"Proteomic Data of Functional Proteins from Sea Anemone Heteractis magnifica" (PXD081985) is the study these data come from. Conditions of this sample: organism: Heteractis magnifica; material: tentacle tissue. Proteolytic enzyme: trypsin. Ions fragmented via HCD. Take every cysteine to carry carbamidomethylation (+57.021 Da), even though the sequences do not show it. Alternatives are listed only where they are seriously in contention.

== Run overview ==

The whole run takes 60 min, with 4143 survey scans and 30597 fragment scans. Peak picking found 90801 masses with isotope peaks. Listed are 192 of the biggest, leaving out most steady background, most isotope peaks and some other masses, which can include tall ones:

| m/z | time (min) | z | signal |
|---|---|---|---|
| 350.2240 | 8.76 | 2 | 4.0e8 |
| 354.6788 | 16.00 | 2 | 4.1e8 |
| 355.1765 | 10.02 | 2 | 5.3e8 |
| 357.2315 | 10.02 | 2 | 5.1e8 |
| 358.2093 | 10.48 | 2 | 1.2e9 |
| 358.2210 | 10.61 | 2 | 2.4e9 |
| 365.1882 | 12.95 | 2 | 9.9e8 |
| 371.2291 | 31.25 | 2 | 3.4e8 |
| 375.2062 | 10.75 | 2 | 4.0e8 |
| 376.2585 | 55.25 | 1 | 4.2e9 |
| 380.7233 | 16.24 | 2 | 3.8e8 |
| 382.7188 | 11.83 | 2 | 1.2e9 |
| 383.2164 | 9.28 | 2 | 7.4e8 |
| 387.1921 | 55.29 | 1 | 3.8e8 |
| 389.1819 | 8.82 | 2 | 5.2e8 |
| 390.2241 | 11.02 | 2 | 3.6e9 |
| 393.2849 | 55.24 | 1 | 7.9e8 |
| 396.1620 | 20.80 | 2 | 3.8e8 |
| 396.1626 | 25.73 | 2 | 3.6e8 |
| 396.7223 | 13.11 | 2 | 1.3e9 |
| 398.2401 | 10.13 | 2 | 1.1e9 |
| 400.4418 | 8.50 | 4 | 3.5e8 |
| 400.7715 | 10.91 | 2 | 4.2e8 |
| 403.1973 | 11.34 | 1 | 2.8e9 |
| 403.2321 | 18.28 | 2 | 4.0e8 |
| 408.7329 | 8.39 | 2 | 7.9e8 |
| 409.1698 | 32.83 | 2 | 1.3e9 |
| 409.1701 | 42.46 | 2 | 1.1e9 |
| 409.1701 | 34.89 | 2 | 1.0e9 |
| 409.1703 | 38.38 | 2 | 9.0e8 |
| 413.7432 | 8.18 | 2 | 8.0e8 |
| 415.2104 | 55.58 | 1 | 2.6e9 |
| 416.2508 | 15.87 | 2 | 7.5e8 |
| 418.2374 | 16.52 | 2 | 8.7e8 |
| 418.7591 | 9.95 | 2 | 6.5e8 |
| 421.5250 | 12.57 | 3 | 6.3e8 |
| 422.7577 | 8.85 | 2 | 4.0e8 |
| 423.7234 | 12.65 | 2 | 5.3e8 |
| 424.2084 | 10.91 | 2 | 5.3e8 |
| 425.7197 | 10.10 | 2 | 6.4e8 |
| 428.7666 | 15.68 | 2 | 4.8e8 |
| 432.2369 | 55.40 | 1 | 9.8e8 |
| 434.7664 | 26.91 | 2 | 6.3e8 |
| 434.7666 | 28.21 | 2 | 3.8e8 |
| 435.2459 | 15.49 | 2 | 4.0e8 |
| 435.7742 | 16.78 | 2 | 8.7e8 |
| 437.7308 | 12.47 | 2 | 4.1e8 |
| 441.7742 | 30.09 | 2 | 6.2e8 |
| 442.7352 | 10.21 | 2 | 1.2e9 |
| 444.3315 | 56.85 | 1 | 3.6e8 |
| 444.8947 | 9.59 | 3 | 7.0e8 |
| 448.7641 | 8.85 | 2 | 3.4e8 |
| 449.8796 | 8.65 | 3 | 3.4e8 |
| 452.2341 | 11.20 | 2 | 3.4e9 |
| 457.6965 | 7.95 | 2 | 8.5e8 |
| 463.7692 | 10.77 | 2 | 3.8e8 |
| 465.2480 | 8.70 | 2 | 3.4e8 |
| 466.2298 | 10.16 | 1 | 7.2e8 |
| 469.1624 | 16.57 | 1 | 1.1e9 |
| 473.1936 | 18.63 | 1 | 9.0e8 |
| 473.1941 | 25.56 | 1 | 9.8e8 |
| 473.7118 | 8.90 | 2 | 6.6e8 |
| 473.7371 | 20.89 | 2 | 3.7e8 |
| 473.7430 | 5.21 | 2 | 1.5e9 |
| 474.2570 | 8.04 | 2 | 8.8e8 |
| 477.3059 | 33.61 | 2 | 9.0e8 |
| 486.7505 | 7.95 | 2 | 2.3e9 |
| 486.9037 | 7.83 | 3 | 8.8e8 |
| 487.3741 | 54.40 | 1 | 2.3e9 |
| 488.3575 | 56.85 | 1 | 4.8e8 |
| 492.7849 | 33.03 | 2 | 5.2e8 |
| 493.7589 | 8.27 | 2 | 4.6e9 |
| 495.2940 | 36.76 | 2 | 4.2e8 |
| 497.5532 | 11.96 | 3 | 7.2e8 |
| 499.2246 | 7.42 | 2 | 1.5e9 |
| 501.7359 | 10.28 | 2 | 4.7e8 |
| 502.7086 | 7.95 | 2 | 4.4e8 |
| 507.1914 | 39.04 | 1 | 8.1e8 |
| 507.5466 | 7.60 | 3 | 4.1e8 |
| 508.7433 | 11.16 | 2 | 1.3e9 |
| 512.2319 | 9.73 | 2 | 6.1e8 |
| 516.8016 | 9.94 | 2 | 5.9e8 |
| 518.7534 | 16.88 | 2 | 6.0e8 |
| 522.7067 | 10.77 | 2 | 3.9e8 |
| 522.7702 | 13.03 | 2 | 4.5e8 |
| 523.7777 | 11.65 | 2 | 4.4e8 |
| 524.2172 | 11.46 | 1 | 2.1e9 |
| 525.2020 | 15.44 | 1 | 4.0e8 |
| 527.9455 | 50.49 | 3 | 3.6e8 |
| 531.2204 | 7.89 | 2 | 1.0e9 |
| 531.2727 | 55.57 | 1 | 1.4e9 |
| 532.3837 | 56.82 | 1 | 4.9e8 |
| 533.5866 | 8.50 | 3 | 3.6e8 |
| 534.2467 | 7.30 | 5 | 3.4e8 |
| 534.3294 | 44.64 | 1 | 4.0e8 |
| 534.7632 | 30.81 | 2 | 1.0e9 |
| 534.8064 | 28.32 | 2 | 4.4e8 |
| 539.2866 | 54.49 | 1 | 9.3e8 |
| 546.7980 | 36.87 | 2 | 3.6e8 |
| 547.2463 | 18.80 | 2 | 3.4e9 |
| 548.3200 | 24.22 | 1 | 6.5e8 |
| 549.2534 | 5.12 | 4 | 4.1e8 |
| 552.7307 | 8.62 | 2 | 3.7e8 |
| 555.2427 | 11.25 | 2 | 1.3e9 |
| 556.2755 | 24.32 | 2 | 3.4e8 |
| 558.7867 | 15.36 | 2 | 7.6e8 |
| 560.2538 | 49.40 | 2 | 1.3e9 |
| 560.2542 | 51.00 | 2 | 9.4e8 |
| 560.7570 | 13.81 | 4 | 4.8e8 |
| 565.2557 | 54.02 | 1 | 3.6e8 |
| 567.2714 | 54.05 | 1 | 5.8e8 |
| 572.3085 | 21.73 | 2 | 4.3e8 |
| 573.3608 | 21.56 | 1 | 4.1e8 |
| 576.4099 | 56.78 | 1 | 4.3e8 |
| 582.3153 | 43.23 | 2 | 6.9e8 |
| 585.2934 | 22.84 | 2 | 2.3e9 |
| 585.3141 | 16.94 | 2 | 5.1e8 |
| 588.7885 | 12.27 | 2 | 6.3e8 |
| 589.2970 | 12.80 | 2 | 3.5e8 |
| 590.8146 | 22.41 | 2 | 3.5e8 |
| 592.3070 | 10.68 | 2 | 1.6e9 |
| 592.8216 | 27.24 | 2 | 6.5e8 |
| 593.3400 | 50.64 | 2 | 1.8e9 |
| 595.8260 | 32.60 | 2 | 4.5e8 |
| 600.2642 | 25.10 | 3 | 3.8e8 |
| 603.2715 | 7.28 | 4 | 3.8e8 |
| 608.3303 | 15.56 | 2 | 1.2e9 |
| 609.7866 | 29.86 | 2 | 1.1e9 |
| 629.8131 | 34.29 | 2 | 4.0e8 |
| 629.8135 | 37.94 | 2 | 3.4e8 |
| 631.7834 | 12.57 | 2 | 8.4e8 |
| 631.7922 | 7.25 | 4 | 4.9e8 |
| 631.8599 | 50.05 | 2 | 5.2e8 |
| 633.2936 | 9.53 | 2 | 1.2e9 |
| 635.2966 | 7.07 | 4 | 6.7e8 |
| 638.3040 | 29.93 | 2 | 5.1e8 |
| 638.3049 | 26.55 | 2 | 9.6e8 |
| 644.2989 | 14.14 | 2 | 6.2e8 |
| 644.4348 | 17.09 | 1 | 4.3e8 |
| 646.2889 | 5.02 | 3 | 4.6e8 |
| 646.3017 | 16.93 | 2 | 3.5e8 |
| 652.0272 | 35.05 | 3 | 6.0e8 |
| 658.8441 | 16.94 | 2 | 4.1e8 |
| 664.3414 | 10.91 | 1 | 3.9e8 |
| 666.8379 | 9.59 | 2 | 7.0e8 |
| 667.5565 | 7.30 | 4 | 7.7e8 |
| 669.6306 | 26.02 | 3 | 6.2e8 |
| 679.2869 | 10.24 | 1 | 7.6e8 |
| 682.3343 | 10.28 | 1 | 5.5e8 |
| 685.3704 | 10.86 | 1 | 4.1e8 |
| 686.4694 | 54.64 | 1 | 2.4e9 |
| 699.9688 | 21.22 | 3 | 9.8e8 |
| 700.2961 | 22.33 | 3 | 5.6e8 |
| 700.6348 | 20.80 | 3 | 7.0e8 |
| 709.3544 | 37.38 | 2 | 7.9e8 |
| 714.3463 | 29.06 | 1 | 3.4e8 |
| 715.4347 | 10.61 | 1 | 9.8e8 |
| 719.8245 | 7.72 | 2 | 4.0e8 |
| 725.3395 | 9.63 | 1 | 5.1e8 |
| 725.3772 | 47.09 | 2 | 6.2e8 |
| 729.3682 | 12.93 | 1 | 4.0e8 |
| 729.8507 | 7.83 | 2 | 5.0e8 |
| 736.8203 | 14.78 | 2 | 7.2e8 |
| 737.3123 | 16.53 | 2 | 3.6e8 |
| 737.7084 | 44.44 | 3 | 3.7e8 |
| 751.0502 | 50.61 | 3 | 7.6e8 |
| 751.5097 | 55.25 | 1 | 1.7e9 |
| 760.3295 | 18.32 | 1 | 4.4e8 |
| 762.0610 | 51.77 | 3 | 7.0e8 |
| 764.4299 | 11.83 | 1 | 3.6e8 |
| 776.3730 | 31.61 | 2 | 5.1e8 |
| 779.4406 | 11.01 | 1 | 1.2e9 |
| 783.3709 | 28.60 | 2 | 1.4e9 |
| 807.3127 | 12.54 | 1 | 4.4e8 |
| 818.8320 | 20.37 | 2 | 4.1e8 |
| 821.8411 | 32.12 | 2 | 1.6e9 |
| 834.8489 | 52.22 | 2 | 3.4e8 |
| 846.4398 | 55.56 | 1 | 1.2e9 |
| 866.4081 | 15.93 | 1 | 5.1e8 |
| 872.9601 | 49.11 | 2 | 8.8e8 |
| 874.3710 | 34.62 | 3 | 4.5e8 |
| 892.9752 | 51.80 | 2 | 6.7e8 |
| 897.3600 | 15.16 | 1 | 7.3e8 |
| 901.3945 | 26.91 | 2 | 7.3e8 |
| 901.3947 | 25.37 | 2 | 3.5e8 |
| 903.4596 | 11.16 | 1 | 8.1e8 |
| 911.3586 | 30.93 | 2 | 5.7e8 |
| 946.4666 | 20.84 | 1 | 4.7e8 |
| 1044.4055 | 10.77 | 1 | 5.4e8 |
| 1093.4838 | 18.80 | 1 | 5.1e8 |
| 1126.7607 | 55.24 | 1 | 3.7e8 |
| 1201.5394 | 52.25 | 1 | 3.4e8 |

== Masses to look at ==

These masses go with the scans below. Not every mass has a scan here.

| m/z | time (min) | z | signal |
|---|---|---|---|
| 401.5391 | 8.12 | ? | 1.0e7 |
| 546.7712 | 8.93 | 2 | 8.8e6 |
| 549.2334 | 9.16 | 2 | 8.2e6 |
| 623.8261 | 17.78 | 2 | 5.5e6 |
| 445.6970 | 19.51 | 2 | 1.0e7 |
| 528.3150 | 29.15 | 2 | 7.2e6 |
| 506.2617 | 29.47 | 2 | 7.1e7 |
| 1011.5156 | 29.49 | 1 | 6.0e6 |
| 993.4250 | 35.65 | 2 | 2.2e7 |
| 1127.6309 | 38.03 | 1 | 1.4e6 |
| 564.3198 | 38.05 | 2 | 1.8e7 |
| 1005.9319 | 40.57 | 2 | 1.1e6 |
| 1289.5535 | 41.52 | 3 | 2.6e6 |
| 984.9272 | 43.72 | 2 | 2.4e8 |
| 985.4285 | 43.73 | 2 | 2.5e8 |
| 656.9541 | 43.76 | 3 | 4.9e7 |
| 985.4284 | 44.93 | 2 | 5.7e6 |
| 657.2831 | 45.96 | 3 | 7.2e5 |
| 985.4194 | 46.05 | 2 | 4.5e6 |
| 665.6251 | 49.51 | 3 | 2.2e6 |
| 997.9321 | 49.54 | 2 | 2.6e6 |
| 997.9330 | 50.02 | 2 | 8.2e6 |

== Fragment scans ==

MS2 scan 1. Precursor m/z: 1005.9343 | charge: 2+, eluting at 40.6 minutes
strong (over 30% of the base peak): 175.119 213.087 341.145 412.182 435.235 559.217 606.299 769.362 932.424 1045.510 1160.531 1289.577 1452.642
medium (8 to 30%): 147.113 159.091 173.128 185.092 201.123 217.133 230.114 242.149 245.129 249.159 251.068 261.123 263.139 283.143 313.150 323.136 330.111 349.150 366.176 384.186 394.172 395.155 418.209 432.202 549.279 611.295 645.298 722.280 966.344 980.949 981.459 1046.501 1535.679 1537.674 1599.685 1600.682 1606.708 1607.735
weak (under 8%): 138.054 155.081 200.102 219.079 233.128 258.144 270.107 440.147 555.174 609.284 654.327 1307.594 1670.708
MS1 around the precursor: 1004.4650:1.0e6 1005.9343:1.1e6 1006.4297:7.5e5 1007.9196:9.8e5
Annotated peaks:
175.119: y1
185.092: a2
200.102: internal-QA
213.087: b2
219.079: internal-AM[Oxidation]
233.128: internal-PY-CO
261.123: internal-PY
313.150: a3
323.136: b3-H2O
341.145: b3
384.186: a4
394.172: b4-H2O
395.155: b4-NH3
412.182: b4
418.209: y3-NH3
435.235: y3
440.147: internal-M[Oxidation]YE
549.279: y4
555.174: internal-M[Oxidation]YED
559.217: b5
606.299: y5
645.298: y10^2+
722.280: b6
769.362: y6
932.424: y7
966.344: b8
1045.510: y8
1160.531: y9
1289.577: y10
1452.642: y11
1535.679: y12-CH4SO
1599.685: y12
1600.682: y12 isotope
1606.708: y13-CH4SO
1670.708: y13
Best hit: [Delta:H(2)C(2)]-ADQAM[Oxidation]YEDLYYGNPYR
Confidence in the match: 80%

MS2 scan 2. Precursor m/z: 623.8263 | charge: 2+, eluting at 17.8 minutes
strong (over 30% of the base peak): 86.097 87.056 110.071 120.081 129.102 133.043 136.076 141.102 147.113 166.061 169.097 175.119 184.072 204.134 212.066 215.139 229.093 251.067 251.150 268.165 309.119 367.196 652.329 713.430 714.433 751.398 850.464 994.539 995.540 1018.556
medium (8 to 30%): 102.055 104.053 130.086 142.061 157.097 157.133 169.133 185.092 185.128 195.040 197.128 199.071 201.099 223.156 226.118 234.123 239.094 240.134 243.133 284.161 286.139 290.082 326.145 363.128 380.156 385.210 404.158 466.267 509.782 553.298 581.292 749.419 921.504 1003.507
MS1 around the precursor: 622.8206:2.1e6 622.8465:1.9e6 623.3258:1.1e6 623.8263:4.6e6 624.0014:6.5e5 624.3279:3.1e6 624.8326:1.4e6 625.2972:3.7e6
Annotated peaks:
87.056: a1
129.102: y1-H2O
130.086: y1-NH3
136.076: imm Y
147.113: y1
201.099: a2
204.134: y2
212.066: b2-NH3
229.093: b2
268.165: internal-PAV
286.139: internal-VAD
309.119: b3-NH3
326.145: b3
367.196: y3
380.156: b4-NH3
385.210: internal-VVAD
466.267: y4
509.782: y10^2+
553.298: internal-PAVVAD
581.292: y5
652.329: y6
751.398: y7
850.464: y8
921.504: y9
1018.556: y10
Best hit: NNPAVVADVYGK
Confidence in the match: 99%

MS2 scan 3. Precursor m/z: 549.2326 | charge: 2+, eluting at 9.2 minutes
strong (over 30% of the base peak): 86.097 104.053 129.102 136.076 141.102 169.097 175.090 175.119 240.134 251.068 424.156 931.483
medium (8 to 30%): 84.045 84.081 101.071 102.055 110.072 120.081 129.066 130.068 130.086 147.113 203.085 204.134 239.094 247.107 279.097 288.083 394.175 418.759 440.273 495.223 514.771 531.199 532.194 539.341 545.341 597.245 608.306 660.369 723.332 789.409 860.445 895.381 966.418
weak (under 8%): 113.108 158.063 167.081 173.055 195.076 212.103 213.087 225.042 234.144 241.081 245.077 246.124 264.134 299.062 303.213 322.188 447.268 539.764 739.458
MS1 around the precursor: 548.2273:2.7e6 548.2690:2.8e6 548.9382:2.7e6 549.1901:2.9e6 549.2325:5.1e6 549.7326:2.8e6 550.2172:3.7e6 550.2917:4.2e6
Annotated peaks:
84.081: imm K-NH3
86.097: imm L/I
104.053: imm M
129.102: y1-H2O
130.086: y1-NH3
147.113: y1
175.090: a2
203.085: b2
234.144: y2
288.083: internal-GDD
394.175: y3
495.223: y4
608.306: y5
723.332: y6
895.381: y8
966.418: y9
Best hit: MAGDDLTCSK
Confidence in the match: 99%

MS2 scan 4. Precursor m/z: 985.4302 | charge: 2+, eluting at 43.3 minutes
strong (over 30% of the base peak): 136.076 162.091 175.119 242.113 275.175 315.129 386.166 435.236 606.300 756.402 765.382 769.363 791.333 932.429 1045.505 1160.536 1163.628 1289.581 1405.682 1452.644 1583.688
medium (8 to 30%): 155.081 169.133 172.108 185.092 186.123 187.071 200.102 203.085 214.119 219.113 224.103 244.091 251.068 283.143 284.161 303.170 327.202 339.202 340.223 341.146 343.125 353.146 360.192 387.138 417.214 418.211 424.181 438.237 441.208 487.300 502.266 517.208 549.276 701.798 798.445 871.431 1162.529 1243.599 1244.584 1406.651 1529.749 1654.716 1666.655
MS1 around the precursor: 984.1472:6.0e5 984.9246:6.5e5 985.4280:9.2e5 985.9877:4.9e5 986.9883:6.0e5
Annotated peaks:
136.076: imm Y
172.108: internal-QA-CO
175.119: y1
187.071: b2
200.102: internal-QA
203.085: internal-AM
244.091: internal-DQ
315.129: b3
386.166: b4
418.211: y3-NH3
435.236: y3
517.208: b5
549.276: y4
606.300: y5
769.363: y6
932.429: y7
1045.505: y8
1160.536: y9
1289.581: y10
1452.644: y11
1583.688: y12
1654.716: y13
Best hit: ADQAMYEDLYYGNPYR as its M+1 isotope
Confidence in the match: 99%

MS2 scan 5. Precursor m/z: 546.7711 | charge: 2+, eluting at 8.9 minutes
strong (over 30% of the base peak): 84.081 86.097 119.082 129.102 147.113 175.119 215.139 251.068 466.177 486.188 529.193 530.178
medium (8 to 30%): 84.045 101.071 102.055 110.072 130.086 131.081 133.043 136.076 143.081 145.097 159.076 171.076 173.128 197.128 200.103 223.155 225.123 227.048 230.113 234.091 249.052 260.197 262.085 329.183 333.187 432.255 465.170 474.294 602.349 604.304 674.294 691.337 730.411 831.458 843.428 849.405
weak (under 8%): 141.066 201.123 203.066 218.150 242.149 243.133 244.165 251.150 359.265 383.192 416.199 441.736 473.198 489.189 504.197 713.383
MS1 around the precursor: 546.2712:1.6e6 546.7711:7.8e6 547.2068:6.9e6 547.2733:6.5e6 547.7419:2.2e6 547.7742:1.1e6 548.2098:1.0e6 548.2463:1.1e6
Annotated peaks:
84.045: imm Q-NH3
84.081: imm K-NH3
86.097: imm L/I
101.071: imm Q
129.102: y1-H2O
130.086: y1-NH3
133.043: imm C(cam)
147.113: y1
234.091: a2
260.197: y2
262.085: b2
359.265: y3
474.294: y4
602.349: y5
713.383: y6-NH3
730.411: y6
831.458: y7
Best hit: TCTQQDVLK
Confidence in the match: 99%

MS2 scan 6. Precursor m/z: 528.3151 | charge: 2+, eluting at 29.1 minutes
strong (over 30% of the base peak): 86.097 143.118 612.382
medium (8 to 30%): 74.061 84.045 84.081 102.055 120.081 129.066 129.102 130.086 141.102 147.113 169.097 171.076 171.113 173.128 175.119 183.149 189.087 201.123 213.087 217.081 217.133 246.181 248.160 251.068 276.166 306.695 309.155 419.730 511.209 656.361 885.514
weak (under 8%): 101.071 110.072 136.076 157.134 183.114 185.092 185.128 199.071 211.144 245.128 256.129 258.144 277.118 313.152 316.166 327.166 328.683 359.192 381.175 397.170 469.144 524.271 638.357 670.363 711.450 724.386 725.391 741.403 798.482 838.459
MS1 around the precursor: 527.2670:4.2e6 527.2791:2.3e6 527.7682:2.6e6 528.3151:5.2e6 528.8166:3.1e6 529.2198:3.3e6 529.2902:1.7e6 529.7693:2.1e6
Annotated peaks:
86.097: imm L/I
143.118: a2
171.113: b2
175.119: y1
258.144: b3
306.695: y5^2+
327.166: b4-H2O
612.382: y5
711.450: y6
798.482: y7
885.514: y8
Best hit: GISSVPINLR
Confidence in the match: 98%

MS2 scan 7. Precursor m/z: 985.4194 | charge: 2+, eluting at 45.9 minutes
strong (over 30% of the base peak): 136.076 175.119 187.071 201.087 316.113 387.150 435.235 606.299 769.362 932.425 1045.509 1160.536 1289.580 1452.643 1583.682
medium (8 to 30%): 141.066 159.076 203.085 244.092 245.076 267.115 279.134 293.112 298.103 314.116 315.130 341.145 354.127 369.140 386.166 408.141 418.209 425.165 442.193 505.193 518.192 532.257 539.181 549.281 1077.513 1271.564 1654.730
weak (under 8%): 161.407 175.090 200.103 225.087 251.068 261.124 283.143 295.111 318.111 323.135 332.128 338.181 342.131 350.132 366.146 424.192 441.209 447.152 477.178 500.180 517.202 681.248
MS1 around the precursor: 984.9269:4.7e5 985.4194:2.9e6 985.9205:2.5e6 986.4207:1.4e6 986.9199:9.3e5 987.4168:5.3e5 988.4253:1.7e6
Annotated peaks:
136.076: imm Y
159.076: a2
175.090: internal-AM-CO
175.119: y1
187.071: b2
201.087: internal-Q[Deamidated]A
203.085: internal-AM
245.076: internal-DQ[Deamidated]
261.124: internal-PY
267.115: internal-MY-CO
293.112: internal-YE
295.111: internal-MY
298.103: b3-H2O
316.113: b3
332.128: internal-Q[Deamidated]AM
338.181: y2
366.146: internal-AMY
369.140: b4-H2O
387.150: b4
408.141: internal-YED
418.209: y3-NH3
435.235: y3
447.152: internal-DQ[Deamidated]AM
500.180: b5-H2O
518.192: b5
539.181: internal-MYED
549.281: y4
606.299: y5
681.248: b6
769.362: y6
932.425: y7
1045.509: y8
1160.536: y9
1271.564: y10-H2O
1289.580: y10
1452.643: y11
1583.682: y12
1654.730: y13
Best hit: ADQ[Deamidated]AMYEDLYYGNPYR
Confidence in the match: 98%

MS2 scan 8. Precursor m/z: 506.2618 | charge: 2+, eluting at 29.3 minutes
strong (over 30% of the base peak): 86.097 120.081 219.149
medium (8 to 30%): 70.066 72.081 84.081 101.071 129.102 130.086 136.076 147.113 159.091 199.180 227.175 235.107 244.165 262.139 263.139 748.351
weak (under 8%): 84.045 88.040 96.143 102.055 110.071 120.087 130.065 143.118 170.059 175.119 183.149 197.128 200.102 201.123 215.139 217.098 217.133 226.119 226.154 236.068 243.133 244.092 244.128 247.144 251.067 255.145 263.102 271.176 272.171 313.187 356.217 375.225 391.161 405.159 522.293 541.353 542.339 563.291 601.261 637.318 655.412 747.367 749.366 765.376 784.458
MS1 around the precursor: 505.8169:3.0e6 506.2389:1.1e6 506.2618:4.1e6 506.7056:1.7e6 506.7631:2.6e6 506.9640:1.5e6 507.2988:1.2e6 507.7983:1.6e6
Annotated peaks:
72.081: imm V
84.045: imm Q-NH3
84.081: imm K-NH3
86.097: imm L/I
88.040: imm D
101.071: imm Q
120.081: imm F
129.102: y1-H2O
130.086: y1-NH3
147.113: y1
219.149: a2
235.107: internal-DF-CO
244.092: internal-QD
244.128: y2-H2O
247.144: b2
262.139: y2
263.102: internal-DF
375.225: y3
391.161: internal-QDF
522.293: y4
637.318: y5
747.367: y6-H2O
748.351: y6-NH3
765.376: y6
Best hit: FVQDFLDK
Confidence in the match: 99%

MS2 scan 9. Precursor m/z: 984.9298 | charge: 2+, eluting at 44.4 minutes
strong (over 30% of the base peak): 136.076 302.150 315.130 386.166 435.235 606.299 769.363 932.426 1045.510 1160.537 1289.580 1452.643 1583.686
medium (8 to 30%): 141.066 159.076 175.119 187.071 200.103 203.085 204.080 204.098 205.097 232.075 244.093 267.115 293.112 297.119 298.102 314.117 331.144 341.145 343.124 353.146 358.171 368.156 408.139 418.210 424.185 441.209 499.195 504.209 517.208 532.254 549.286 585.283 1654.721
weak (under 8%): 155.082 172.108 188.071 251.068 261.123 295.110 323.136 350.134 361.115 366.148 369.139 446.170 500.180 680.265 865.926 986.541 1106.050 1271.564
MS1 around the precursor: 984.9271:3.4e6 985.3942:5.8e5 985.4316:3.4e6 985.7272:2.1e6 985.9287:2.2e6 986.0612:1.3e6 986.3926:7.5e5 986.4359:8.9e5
Against scan 7, the neutral mass is about 0.98 Da lighter. Recurring here: scan 7's y6, y7, y8, y9, y10, y11, y12 and y13. Shifted by that mass: scan 7's b3 to 315.130, b4 to 386.166, b5 to 517.208, b6 to 680.265.
Annotated peaks:
136.076: imm Y
159.076: a2
172.108: internal-QA-CO
175.119: y1
187.071: b2
200.103: internal-QA
203.085: internal-AM
244.093: internal-DQ
261.123: internal-PY
267.115: internal-MY-CO
293.112: internal-YE
295.110: internal-MY
297.119: b3-H2O
298.102: b3-NH3
315.130: b3
331.144: internal-QAM
358.171: a4
366.148: internal-AMY
368.156: b4-H2O
369.139: b4-NH3
386.166: b4
408.139: internal-YED
418.210: y3-NH3
435.235: y3
446.170: internal-DQAM
499.195: b5-H2O
500.180: b5-NH3
517.208: b5
532.254: y4-NH3
606.299: y5
680.265: b6
769.363: y6
932.426: y7
1045.510: y8
1160.537: y9
1271.564: y10-H2O
1289.580: y10
1452.643: y11
1583.686: y12
1654.721: y13
Best hit: ADQAMYEDLYYGNPYR
Confidence in the match: 99%

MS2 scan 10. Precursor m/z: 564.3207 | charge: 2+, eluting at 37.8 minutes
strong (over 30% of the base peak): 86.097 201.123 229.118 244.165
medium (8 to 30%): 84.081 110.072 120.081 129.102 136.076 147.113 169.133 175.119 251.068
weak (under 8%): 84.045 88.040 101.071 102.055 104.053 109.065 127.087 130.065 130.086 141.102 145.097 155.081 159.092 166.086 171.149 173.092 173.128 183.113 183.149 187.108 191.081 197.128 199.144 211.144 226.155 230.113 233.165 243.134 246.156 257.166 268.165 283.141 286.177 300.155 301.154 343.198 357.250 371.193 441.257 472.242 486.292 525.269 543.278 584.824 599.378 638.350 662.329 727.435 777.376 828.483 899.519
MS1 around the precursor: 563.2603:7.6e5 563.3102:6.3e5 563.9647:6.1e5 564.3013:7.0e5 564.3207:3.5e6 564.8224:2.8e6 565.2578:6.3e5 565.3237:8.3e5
Annotated peaks:
84.045: imm E-H2O
84.081: imm K-NH3
86.097: imm L/I
88.040: a1
101.071: imm Q
102.055: imm E
129.102: y1-H2O
130.086: y1-NH3
145.097: internal-AT-CO
147.113: y1
155.081: internal-AT-H2O
173.092: internal-AT
183.149: internal-IP-CO
201.123: a2
211.144: internal-IP
226.155: y2-H2O
229.118: b2
230.113: internal-TQ
243.134: internal-LE
244.165: y2
268.165: internal-LAT-H2O
286.177: internal-LAT
300.155: b3
343.198: internal-TQL
357.250: y3
371.193: internal-QLE
441.257: y8-H2O^2+
472.242: internal-TQLE
486.292: y4
599.378: y5
727.435: y6
828.483: y7
899.519: y8
Best hit: DLATQLEIPK
Confidence in the match: 99%

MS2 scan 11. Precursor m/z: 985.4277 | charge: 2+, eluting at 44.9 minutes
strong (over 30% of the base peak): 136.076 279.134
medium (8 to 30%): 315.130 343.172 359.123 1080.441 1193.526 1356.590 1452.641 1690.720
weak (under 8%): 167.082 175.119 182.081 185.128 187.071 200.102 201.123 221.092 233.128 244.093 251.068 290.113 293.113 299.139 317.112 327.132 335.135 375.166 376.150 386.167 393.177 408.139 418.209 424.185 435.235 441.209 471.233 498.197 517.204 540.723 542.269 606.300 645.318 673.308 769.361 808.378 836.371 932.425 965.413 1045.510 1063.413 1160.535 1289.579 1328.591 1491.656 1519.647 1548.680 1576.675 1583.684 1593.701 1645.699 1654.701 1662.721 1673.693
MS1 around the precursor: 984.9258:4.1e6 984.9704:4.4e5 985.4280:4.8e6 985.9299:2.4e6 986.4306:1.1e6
Annotated peaks:
136.076: imm Y
175.119: y1
187.071: b2
315.130: b3
335.135: internal-YGN
375.166: internal-NPY
386.167: b4
408.139: internal-YED
418.209: y3-NH3
435.235: y3
498.197: internal-YYGN
517.204: b5
606.300: y5
769.361: y6
932.425: y7
1045.510: y8
1160.535: y9
1289.579: y10
1452.641: y11
1583.684: y12
Best hit: ADQAMYEDLYYGNPYR as its M+1 isotope
Confidence in the match: 99%

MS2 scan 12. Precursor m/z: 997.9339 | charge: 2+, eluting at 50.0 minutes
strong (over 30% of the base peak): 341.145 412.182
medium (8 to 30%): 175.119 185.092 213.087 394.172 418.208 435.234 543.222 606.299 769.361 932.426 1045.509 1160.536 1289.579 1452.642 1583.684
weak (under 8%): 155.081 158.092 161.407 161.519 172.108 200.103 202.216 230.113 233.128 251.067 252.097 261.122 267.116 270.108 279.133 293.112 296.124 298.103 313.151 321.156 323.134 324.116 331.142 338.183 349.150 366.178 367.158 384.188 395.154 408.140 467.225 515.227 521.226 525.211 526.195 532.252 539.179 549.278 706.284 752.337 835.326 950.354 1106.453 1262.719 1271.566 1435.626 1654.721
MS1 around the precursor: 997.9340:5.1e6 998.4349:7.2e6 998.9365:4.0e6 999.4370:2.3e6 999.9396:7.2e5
Compared with scan 9, this peptide measures about 26.01 Da heavier. Shared peaks include that scan's y6, y7, y8, y9, y10, y11, y12 and y13. Moved by the same mass: scan 9's b2 to 213.087, b3 to 341.145, b4 to 412.182, b5 to 543.222, b6 to 706.284.
Annotated peaks:
158.092: y1-NH3
172.108: internal-QA-CO
175.119: y1
185.092: a2
200.103: internal-QA
213.087: b2
233.128: internal-PY-CO
261.122: internal-PY
293.112: internal-YE
313.151: a3
321.156: y2-NH3
323.134: b3-H2O
324.116: b3-NH3
331.142: internal-QAM
338.183: y2
341.145: b3
384.188: a4
394.172: b4-H2O
395.154: b4-NH3
408.140: internal-YED
412.182: b4
418.208: y3-NH3
435.234: y3
515.227: a5
521.226: internal-YEDL
525.211: b5-H2O
526.195: b5-NH3
532.252: y4-NH3
539.179: internal-MYED
543.222: b5
549.278: y4
606.299: y5
706.284: b6
752.337: y6-NH3
769.361: y6
835.326: b7
932.426: y7
950.354: b8
1045.509: y8
1160.536: y9
1271.566: y10-H2O
1289.579: y10
1435.626: y11-NH3
1452.642: y11
1583.684: y12
1654.721: y13
Best hit: [Delta:H(2)C(2)]-ADQAMYEDLYYGNPYR
Confidence in the match: 80%

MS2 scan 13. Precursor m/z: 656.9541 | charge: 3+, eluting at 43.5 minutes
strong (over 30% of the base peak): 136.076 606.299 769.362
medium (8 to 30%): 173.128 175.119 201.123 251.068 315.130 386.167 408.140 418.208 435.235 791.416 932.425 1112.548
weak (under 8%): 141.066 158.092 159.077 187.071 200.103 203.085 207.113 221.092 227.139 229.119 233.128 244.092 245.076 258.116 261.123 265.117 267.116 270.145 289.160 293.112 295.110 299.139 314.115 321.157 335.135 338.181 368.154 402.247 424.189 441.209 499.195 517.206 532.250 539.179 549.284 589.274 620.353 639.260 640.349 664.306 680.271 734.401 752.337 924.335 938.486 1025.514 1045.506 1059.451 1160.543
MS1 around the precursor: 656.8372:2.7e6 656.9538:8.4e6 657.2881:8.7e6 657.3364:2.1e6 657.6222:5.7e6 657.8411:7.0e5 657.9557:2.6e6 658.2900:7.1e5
Same neutral mass as scan 9, at another charge. Shared peaks include scan 9's b6, y1, y3, y5, y6, y7, y8 and y9.
Annotated peaks:
136.076: imm Y
158.092: y1-NH3
159.077: a2
175.119: y1
187.071: b2
200.103: internal-QA
201.123: internal-DL-CO
203.085: internal-AM
221.092: internal-YG
229.119: internal-DL
233.128: internal-PY-CO
244.092: internal-DQ
245.076: internal-ED
261.123: internal-PY
265.117: internal-YE-CO
267.116: internal-MY-CO
293.112: internal-YE
295.110: internal-MY
315.130: b3
321.157: y2-NH3
335.135: internal-YGN
338.181: y2
368.154: b4-H2O
386.167: b4
408.140: internal-YED
418.208: y3-NH3
435.235: y3
499.195: b5-H2O
517.206: b5
532.250: y4-NH3
539.179: internal-MYED
589.274: y5-NH3
606.299: y5
680.271: b6
752.337: y6-NH3
769.362: y6
924.335: b8
932.425: y7
1045.506: y8
1160.543: y9
Best hit: ADQAMYEDLYYGNPYR
Confidence in the match: 99%

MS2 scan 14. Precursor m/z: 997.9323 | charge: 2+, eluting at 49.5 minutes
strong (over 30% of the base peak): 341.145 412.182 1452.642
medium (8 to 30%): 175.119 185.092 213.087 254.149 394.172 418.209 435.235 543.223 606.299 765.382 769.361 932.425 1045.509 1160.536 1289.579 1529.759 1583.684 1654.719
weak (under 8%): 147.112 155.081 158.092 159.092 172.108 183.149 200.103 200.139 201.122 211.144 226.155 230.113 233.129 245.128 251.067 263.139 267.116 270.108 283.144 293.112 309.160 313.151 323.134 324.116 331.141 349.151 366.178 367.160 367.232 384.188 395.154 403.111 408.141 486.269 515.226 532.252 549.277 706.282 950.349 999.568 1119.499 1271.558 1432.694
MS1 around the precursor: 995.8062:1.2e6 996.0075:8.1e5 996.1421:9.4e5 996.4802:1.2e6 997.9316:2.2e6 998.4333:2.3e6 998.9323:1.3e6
Relative to scan 9, the neutral mass is about 26.01 Da heavier. Shared peaks include scan 9's y6, y7, y8, y9, y10, y11, y12 and y13. Shifted by that mass: scan 9's b4 to 412.182, b5 to 543.223, b6 to 706.282.
Annotated peaks:
158.092: y1-NH3
172.108: internal-QA-CO
175.119: y1
185.092: a2
200.103: internal-QA
213.087: b2
293.112: internal-YE
313.151: a3
323.134: b3-H2O
324.116: b3-NH3
331.141: internal-QAM
341.145: b3
384.188: a4
394.172: b4-H2O
395.154: b4-NH3
408.141: internal-YED
412.182: b4
418.209: y3-NH3
435.235: y3
515.226: a5
532.252: y4-NH3
543.223: b5
549.277: y4
606.299: y5
706.282: b6
769.361: y6
932.425: y7
950.349: b8
1045.509: y8
1160.536: y9
1271.558: y10-H2O
1289.579: y10
1452.642: y11
1583.684: y12
1654.719: y13
Best hit: [Delta:H(2)C(2)]-ADQAMYEDLYYGNPYR
Confidence in the match: 85%

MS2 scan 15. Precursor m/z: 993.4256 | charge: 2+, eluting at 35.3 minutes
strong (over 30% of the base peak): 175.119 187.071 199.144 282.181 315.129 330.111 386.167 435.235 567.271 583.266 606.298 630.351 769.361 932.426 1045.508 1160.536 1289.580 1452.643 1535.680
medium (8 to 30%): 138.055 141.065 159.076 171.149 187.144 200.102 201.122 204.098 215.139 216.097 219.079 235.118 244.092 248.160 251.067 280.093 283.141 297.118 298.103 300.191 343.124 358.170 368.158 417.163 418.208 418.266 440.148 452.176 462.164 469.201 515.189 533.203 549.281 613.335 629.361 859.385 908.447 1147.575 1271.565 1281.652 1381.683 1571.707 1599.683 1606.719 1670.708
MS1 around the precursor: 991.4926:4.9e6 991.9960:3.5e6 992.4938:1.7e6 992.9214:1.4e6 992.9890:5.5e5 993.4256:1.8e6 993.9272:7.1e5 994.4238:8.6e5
Annotated peaks:
159.076: a2
175.119: y1
187.071: b2
200.102: internal-QA
216.097: internal-DQ-CO
219.079: internal-AM[Oxidation]
244.092: internal-DQ
297.118: b3-H2O
298.103: b3-NH3
315.129: b3
358.170: a4
368.158: b4-H2O
386.167: b4
418.208: y3-NH3
435.235: y3
440.148: internal-M[Oxidation]YE
462.164: internal-DQAM[Oxidation]
469.201: b5-CH4SO
515.189: b5-H2O
533.203: b5
549.281: y4
606.298: y5
769.361: y6
932.426: y7
1045.508: y8
1160.536: y9
1271.565: y10-H2O
1289.580: y10
1452.643: y11
1535.680: y12-CH4SO
1599.683: y12
1606.719: y13-CH4SO
1670.708: y13
Best hit: ADQAM[Oxidation]YEDLYYGNPYR as its M+1 isotope
Confidence in the match: 99%

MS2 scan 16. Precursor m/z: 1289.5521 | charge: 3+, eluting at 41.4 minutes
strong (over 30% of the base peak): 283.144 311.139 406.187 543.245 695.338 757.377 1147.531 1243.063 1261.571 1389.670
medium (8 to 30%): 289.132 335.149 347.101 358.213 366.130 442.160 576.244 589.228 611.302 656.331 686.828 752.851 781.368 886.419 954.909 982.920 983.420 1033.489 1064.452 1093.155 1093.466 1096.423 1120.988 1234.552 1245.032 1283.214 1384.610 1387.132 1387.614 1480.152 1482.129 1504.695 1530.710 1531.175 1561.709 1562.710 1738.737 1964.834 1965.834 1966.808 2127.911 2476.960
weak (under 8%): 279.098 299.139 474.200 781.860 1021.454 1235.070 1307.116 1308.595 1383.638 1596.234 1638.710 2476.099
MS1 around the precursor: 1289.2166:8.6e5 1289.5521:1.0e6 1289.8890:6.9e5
Annotated peaks:
283.144: b3
1283.214: precursor-H2O^3+
1387.614: b12-H2O
1531.175: y26^2+
Best hit: NAPMMMEVCIDINECEQSPCSDGRCVNTIGSYK as its M+1 isotope
Confidence in the match: 45%
Alternatives: CDNSYNM[Oxidation]EASNSPDASDPFKVECTERYSLPNPR 15%
More than one peptide fits the precursor and some of the fragments.

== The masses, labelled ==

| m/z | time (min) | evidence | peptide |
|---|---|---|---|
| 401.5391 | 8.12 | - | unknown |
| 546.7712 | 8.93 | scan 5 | TCTQQDVLK |
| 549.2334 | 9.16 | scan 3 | MAGDDLTCSK |
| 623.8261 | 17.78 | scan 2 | NNPAVVADVYGK |
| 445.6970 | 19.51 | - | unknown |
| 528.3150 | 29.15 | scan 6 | GISSVPINLR |
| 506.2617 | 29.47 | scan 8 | FVQDFLDK |
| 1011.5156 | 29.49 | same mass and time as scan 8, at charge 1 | FVQDFLDK |
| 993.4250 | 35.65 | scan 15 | ADQAM[Oxidation]YEDLYYGNPYR as its M+1 isotope |
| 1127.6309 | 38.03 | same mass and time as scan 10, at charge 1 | DLATQLEIPK |
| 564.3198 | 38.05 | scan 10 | DLATQLEIPK |
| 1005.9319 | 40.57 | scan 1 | [Delta:H(2)C(2)]-ADQAM[Oxidation]YEDLYYGNPYR (uncertain) |
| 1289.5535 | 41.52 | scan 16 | NAPMMMEVCIDINECEQSPCSDGRCVNTIGSYK as its M+1 isotope (only a guess) |
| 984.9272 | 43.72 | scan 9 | ADQAMYEDLYYGNPYR |
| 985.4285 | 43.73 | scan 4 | ADQAMYEDLYYGNPYR as its M+1 isotope |
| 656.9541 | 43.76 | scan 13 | ADQAMYEDLYYGNPYR |
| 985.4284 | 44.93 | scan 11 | ADQAMYEDLYYGNPYR as its M+1 isotope |
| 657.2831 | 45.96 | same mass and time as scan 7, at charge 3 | ADQ[Deamidated]AMYEDLYYGNPYR |
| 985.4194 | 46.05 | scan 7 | ADQ[Deamidated]AMYEDLYYGNPYR |
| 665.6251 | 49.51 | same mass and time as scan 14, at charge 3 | [Delta:H(2)C(2)]-ADQAMYEDLYYGNPYR |
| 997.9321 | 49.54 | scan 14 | [Delta:H(2)C(2)]-ADQAMYEDLYYGNPYR |
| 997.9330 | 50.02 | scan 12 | [Delta:H(2)C(2)]-ADQAMYEDLYYGNPYR (uncertain) |